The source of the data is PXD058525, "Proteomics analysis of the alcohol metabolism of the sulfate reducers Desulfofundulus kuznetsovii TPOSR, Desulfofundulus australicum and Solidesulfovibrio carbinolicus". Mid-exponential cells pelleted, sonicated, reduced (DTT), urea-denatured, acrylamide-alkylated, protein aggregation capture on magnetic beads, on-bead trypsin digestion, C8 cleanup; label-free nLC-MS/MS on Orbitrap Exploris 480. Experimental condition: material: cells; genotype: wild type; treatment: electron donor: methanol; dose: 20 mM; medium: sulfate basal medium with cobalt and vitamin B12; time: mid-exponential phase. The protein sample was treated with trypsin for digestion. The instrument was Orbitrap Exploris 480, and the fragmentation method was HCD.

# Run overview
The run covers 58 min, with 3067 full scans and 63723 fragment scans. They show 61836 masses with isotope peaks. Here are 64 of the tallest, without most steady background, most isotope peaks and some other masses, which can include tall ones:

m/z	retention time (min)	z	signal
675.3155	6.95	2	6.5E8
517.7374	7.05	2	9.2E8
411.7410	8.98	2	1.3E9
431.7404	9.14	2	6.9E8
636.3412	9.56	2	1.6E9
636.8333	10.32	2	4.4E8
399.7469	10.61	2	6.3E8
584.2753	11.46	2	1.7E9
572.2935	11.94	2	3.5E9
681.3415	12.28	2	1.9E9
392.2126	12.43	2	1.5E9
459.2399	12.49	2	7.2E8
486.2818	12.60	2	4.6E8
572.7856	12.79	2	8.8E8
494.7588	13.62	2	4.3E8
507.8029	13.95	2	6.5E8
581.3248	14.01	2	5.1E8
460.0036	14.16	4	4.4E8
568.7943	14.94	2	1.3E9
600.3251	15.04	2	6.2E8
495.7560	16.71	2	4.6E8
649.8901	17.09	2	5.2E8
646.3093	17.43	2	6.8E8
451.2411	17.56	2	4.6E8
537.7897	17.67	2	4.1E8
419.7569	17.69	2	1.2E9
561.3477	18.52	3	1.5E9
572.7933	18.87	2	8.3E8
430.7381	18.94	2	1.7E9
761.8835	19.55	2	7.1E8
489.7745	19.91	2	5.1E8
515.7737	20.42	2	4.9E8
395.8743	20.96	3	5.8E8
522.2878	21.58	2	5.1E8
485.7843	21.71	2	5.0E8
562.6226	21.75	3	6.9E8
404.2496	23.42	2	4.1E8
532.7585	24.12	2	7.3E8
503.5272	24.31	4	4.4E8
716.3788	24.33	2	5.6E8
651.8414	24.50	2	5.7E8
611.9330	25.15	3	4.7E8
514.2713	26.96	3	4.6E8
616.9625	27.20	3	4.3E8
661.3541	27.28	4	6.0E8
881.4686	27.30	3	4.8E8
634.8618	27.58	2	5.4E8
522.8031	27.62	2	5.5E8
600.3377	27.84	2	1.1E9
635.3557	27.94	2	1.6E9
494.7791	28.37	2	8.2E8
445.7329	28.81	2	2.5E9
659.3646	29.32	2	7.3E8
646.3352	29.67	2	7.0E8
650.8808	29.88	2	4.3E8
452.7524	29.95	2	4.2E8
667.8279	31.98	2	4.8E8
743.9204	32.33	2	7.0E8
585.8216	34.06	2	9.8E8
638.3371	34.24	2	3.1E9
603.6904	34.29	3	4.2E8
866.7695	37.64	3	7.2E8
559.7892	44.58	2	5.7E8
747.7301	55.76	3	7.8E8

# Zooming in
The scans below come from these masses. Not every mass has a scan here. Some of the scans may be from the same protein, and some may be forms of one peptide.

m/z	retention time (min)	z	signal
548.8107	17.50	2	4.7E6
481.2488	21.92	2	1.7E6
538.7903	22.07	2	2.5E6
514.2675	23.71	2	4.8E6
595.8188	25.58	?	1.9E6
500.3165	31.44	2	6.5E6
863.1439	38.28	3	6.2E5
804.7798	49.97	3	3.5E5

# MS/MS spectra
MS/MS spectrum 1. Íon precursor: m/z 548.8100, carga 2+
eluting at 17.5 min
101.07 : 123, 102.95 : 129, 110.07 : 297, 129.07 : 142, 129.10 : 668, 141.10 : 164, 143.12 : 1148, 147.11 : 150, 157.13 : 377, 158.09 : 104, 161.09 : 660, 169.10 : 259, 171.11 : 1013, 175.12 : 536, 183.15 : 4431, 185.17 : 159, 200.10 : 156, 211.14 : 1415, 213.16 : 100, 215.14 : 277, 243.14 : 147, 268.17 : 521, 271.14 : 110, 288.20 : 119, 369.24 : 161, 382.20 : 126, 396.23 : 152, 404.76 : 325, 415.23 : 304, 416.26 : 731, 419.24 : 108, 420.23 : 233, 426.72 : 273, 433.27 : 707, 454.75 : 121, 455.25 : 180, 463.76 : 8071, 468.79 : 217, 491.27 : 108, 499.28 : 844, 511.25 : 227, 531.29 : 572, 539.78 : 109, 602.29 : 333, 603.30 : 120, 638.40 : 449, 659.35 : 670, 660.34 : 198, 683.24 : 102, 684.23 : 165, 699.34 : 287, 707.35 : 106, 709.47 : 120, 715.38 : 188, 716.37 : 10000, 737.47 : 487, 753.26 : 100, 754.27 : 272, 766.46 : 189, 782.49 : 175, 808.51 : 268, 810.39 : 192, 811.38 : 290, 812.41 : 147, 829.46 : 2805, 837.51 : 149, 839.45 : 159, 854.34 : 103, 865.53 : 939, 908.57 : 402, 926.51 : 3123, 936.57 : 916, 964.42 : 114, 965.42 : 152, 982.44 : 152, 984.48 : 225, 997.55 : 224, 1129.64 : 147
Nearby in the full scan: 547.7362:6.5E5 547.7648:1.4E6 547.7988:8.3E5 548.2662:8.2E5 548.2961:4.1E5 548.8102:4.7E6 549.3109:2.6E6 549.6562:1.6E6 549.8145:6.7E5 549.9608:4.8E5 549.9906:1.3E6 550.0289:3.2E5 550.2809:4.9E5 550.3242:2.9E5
Annotation: {"y1": 175.12, "y2": 288.20, "y3": 416.26, "y4": 531.29, "y5": 659.35, "y6": 716.37, "y7": 829.46, "y7 2+": 415.23, "y8": 926.51, "y8 2+": 463.76, "y9": 997.55, "y9 2+": 499.28, "b2": 171.11, "b3": 268.17, "y1-NH3": 158.09, "y6-NH3": 699.34, "y8-H2O 2+": 454.75, "y8-NH3 2+": 455.25, "a2": 143.12, "int AP-CO": 141.10, "int AP": 169.10, "int PI-CO": 183.15, "int PI": 211.14, "int PIGQ": 396.23, "int PIGQD": 511.25, "immonium Q": 101.07}
Matches:
  VAPIGQDQLR (almost certain, 99%)
Source protein: ABC transporter substrate-binding protein (C3Y92_18665, A0A4V0YRA8, Solidesulfovibrio carbinolicus)

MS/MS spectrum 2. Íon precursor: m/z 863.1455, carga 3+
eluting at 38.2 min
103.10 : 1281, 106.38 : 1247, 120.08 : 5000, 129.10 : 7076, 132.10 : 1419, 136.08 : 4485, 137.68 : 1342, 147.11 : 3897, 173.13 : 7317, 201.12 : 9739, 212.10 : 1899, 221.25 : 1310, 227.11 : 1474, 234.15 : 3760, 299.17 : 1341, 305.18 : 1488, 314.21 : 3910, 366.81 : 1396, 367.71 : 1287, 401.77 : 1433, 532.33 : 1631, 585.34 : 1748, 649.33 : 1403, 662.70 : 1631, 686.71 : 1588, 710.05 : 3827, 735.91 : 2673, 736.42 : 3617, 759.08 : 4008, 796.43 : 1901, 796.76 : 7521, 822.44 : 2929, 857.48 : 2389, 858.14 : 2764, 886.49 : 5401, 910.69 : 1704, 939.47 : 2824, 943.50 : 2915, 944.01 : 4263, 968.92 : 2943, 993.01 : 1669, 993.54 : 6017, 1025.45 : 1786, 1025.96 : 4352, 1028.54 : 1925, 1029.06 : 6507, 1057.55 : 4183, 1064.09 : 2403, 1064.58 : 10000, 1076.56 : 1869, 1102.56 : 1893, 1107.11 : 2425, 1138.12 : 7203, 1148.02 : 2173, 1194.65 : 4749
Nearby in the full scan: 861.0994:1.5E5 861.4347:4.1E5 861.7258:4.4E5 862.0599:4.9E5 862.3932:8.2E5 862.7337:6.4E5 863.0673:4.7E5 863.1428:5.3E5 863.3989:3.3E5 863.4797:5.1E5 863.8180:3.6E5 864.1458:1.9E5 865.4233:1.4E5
Annotation: {"y1": 147.11, "y2": 234.15, "y3": 305.18, "y14 2+": 735.91, "y18 2+": 943.50, "y20 2+": 1028.54, "y23 3+": 796.43, "b2": 201.12, "b3": 314.21, "y1-H2O": 129.10, "b6-H2O": 585.34, "a2": 173.13, "immonium F": 120.08}
Matches:
  TVLFAAVDKGDANMRPLLEAVAASK (highly likely, 90%)
Source protein: ABC transporter substrate-binding protein (C3Y92_18665, A0A4V0YRA8, Solidesulfovibrio carbinolicus)

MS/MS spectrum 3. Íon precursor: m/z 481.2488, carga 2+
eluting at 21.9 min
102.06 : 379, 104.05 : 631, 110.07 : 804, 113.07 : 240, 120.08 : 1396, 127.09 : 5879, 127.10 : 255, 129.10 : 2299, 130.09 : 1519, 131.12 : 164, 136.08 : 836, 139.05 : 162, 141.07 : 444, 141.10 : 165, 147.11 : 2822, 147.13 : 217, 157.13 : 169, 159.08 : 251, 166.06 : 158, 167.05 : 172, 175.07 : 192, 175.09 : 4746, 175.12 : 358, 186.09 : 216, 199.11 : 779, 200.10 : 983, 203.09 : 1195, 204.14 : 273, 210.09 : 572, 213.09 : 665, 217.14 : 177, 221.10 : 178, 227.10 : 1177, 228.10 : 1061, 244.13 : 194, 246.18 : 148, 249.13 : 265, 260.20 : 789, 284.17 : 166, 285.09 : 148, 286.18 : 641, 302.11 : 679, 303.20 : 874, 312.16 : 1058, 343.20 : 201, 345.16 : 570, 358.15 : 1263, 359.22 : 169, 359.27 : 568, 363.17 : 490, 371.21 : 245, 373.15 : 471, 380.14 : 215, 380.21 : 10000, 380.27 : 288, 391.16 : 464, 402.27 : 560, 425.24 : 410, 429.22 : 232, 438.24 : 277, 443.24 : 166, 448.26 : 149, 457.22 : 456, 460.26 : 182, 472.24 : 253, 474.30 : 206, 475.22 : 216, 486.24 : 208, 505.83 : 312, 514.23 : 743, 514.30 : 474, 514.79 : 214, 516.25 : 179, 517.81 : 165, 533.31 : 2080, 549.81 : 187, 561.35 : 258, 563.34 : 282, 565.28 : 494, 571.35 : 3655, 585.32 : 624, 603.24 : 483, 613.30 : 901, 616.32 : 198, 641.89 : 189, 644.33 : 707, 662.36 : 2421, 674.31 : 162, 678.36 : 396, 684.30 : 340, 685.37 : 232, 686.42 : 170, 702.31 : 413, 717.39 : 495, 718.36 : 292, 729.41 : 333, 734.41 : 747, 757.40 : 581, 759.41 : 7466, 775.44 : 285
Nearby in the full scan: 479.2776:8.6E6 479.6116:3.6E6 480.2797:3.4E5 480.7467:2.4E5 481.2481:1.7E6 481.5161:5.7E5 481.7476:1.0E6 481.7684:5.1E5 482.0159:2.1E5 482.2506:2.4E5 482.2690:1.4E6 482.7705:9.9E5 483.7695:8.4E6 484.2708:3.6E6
Annotation: {"y1": 147.11, "y2": 246.18, "y3": 303.20, "y4": 402.27, "y5": 533.31, "y6": 662.36, "y7": 759.41, "y7 2+": 380.21, "b2": 203.09, "y1-H2O": 129.10, "y1-NH3": 130.09, "y3-NH3": 286.18, "y7-H2O 2+": 371.21, "a2": 175.09, "precursor-H2O 2+": 472.24, "int PE-CO": 199.11, "int PE": 227.10, "int MPE": 358.15, "int PEMV": 457.22, "int PEMVG": 514.23, "int PEMVGV": 613.30, "immonium E": 102.06, "immonium M": 104.05}
Matches:
  AMPEMVGVK (almost certain, 99%)
Source protein: ABC transporter substrate-binding protein (C3Y92_18665, A0A4V0YRA8, Solidesulfovibrio carbinolicus)

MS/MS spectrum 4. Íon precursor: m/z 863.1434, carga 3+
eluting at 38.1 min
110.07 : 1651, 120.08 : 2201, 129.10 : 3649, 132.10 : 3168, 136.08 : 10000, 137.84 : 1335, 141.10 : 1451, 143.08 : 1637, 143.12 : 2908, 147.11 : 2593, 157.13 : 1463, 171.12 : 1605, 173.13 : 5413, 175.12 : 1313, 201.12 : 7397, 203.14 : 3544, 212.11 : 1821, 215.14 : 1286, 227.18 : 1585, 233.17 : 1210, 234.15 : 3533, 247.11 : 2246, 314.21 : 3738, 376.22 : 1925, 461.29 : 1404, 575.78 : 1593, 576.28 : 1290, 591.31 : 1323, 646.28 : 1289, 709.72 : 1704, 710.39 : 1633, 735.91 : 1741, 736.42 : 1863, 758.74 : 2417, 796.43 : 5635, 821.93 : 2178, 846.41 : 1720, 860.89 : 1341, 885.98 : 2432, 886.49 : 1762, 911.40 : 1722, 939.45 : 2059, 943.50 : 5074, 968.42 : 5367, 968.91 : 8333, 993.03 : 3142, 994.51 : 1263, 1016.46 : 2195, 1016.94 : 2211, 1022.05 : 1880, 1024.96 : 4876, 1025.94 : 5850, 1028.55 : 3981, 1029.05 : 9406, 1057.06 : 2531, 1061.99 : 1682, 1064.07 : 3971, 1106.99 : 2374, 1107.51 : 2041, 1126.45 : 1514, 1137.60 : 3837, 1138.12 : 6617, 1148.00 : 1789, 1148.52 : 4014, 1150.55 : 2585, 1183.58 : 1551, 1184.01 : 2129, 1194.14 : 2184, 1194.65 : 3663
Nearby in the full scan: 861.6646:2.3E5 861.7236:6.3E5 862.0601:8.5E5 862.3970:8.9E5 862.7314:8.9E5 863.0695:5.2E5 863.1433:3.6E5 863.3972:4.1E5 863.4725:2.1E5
Same precursor as scan 2 and at about the same time. The peaks in common include scan 2's b2, b3, y1, y2, y14 2+, y18 2+, y20 2+ and y23 3+.
Annotation: {"y1": 147.11, "y2": 234.15, "y4": 376.22, "y14 2+": 735.91, "y16 2+": 821.93, "y17 2+": 885.98, "y18 2+": 943.50, "y19 2+": 993.03, "y20 2+": 1028.55, "y21 2+": 1064.07, "y22 2+": 1137.60, "y22 3+": 758.74, "y23 2+": 1194.14, "y23 3+": 796.43, "b2": 201.12, "b3": 314.21, "b4": 461.29, "b20 2+": 1057.06, "y1-H2O": 129.10, "a2": 173.13, "immonium F": 120.08, "y20 2+ iso1": 1029.05}
Matches:
  TVLFAAVDKGDANMRPLLEAVAASK (almost certain, 99%)
Source protein: ABC transporter substrate-binding protein (C3Y92_18665, A0A4V0YRA8, Solidesulfovibrio carbinolicus)

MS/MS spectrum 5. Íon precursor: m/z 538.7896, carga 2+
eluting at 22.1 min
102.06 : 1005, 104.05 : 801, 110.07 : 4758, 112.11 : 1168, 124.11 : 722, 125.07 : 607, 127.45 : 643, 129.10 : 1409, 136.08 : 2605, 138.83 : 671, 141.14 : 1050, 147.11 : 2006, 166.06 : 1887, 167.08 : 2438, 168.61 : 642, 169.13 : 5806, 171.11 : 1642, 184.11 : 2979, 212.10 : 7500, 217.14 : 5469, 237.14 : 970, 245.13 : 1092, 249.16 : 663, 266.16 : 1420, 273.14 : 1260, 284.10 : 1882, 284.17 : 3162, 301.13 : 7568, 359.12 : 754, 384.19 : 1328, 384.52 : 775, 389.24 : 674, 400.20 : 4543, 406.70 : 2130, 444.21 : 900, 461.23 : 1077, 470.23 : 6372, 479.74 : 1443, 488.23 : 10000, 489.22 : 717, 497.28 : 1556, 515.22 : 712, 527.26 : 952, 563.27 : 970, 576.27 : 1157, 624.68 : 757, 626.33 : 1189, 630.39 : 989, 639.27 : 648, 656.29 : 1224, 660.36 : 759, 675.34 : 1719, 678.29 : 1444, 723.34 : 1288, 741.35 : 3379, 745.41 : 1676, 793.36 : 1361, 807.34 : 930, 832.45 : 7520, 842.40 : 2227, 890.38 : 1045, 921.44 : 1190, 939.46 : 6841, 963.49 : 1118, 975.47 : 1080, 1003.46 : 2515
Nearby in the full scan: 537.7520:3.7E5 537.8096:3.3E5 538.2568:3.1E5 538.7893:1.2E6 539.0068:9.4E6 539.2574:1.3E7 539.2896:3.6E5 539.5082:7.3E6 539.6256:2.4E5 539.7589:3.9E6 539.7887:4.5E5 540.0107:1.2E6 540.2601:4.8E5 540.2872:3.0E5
Annotation: {"y1": 147.11, "y3": 389.24, "y6": 630.39, "y7": 745.41, "y8": 832.45, "y9": 963.49, "b2": 245.13, "y1-H2O": 129.10, "a2": 217.14, "immonium E": 102.06, "immonium M": 104.05}
Matches:
  LMSDGALIEK (almost certain, 99%)
Source protein: ABC transporter substrate-binding protein (C3Y92_18665, A0A4V0YRA8, Solidesulfovibrio carbinolicus)

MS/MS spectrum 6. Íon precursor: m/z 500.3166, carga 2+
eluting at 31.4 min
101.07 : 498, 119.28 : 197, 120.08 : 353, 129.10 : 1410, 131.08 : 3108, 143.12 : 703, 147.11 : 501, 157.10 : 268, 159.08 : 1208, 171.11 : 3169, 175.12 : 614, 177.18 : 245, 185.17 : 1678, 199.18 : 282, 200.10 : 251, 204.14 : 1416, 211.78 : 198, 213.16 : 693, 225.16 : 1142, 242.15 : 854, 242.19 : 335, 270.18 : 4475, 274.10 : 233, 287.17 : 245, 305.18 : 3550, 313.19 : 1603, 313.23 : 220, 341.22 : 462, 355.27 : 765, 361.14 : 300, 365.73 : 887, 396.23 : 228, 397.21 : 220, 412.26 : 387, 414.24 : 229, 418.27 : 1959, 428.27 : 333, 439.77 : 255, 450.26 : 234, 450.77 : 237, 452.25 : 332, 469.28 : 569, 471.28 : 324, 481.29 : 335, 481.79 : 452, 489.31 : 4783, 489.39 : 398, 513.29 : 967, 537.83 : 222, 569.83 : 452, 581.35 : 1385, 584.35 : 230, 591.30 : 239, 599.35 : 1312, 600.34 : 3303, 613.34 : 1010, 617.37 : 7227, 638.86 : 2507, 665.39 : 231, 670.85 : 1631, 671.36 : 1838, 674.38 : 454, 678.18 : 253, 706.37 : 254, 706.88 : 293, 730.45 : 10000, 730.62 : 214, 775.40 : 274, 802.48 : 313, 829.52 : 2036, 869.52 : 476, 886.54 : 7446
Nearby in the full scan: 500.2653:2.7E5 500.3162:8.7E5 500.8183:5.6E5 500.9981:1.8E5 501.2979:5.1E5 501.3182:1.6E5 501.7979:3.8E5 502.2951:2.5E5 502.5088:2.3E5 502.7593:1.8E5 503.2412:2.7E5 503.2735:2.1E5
Annotation: {"y1": 147.11, "y2": 204.14, "y3": 305.18, "y4": 418.27, "y5": 489.31, "y6": 617.37, "y7": 730.45, "y7 2+": 365.73, "y8": 829.52, "y9": 886.54, "b2": 171.11, "b3": 270.18, "y1-H2O": 129.10, "y3-H2O": 287.17, "y6-H2O": 599.35, "y6-NH3": 600.34, "y9-NH3": 869.52, "a2": 143.12, "a3": 242.19, "int TG-CO": 131.08, "int GV": 157.10, "int TG": 159.08, "int VI-CO": 185.17, "int QA": 200.10, "int VI": 213.16, "int IQ": 242.15, "int IQA": 313.19, "int VIQ": 341.22, "int VIQA": 412.26, "int QALT": 414.24, "immonium Q": 101.07}
Matches:
  LGVIQALTGK (almost certain, 99%)
Source protein: ABC transporter substrate-binding protein (C3Y92_18665, A0A4V0YRA8, Solidesulfovibrio carbinolicus)

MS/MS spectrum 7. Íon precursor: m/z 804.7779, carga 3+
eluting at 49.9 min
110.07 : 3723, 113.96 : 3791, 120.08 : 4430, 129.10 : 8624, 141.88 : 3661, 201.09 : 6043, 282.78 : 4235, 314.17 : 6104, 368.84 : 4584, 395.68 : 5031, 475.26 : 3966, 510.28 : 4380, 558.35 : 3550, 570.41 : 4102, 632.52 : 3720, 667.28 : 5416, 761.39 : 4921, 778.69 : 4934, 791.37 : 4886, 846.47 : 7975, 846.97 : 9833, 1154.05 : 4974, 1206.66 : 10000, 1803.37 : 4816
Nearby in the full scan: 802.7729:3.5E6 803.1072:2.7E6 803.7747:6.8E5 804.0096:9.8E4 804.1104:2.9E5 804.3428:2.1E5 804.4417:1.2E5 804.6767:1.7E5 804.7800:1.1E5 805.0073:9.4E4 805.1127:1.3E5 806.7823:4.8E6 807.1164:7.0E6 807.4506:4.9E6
Annotation: {"y15 2+": 846.47, "b2": 201.09, "b3": 314.17, "b10": 1206.66, "immonium H": 110.07, "immonium F": 120.08, "y15 2+ iso1": 846.97}
Matches:
  AELLFFPLFQPEGNHVLLTAR (about even, 60%)
Source protein: ABC transporter substrate-binding protein (C3Y92_18665, A0A4V0YRA8, Solidesulfovibrio carbinolicus), if the peptide is right

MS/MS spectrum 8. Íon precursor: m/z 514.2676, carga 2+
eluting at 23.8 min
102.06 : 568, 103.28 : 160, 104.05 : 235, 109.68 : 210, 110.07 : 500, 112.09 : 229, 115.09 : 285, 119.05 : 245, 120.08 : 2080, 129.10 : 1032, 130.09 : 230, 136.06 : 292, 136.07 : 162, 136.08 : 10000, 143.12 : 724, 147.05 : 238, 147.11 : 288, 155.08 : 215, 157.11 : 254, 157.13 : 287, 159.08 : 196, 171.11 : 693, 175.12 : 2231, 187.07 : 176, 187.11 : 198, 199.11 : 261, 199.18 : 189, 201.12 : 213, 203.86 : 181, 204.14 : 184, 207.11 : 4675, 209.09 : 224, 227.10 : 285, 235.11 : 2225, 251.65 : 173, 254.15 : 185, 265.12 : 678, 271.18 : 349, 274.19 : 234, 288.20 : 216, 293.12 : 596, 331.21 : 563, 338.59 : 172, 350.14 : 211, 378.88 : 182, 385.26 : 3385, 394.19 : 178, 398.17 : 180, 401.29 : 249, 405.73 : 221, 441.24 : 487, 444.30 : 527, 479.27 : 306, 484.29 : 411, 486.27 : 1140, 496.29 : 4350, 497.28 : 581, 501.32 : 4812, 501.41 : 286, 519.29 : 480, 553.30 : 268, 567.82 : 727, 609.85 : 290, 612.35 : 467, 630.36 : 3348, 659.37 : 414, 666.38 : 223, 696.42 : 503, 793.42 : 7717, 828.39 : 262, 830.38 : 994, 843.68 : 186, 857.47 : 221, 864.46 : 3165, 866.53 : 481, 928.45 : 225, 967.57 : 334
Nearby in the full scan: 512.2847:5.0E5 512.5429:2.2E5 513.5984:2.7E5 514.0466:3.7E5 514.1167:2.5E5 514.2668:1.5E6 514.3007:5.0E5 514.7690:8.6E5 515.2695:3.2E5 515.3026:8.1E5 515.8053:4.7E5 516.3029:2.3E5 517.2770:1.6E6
Annotation: {"y1": 175.12, "y2": 274.19, "y3": 331.21, "y4": 444.30, "y5": 501.32, "y6": 630.36, "y7": 793.42, "y8": 864.46, "b2": 235.11, "b3": 398.17, "y1-H2O": 157.11, "y5-NH3": 484.29, "y6-H2O": 612.35, "a2": 207.11, "int GL-CO": 143.12, "int EG-CO": 159.08, "int GL": 171.11, "int EG": 187.07, "int YE-CO": 265.12, "int YE": 293.12, "int YEG": 350.14, "immonium E": 102.06, "immonium R-NH3": 112.09, "immonium Y": 136.08}
Matches:
  YAYEGLGVR (almost certain, 99%)
Source protein: ABC transporter substrate-binding protein (C3Y92_18665, A0A4V0YRA8, Solidesulfovibrio carbinolicus)

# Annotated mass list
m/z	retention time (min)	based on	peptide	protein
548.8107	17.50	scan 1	VAPIGQDQLR	ABC transporter substrate-binding protein (A0A4V0YRA8)
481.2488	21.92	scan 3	AMPEMVGVK	ABC transporter substrate-binding protein (A0A4V0YRA8)
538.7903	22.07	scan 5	LMSDGALIEK	ABC transporter substrate-binding protein (A0A4V0YRA8)
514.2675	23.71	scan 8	YAYEGLGVR	ABC transporter substrate-binding protein (A0A4V0YRA8)
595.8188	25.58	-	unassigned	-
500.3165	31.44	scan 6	LGVIQALTGK	ABC transporter substrate-binding protein (A0A4V0YRA8)
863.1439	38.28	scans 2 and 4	TVLFAAVDKGDANMRPLLEAVAASK	ABC transporter substrate-binding protein (A0A4V0YRA8)
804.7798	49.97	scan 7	AELLFFPLFQPEGNHVLLTAR (uncertain)	ABC transporter substrate-binding protein (A0A4V0YRA8), if the peptide is right

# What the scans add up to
- Scans 1, 2, 3, 4, 5, 6 and 8: 6 peptides of ABC transporter substrate-binding protein (C3Y92_18665, A0A4V0YRA8, Solidesulfovibrio carbinolicus). These scans cover residues 50-69, 182-190, 220-244 and 266-284 of its 420 residues. Scan 7 may belong here too.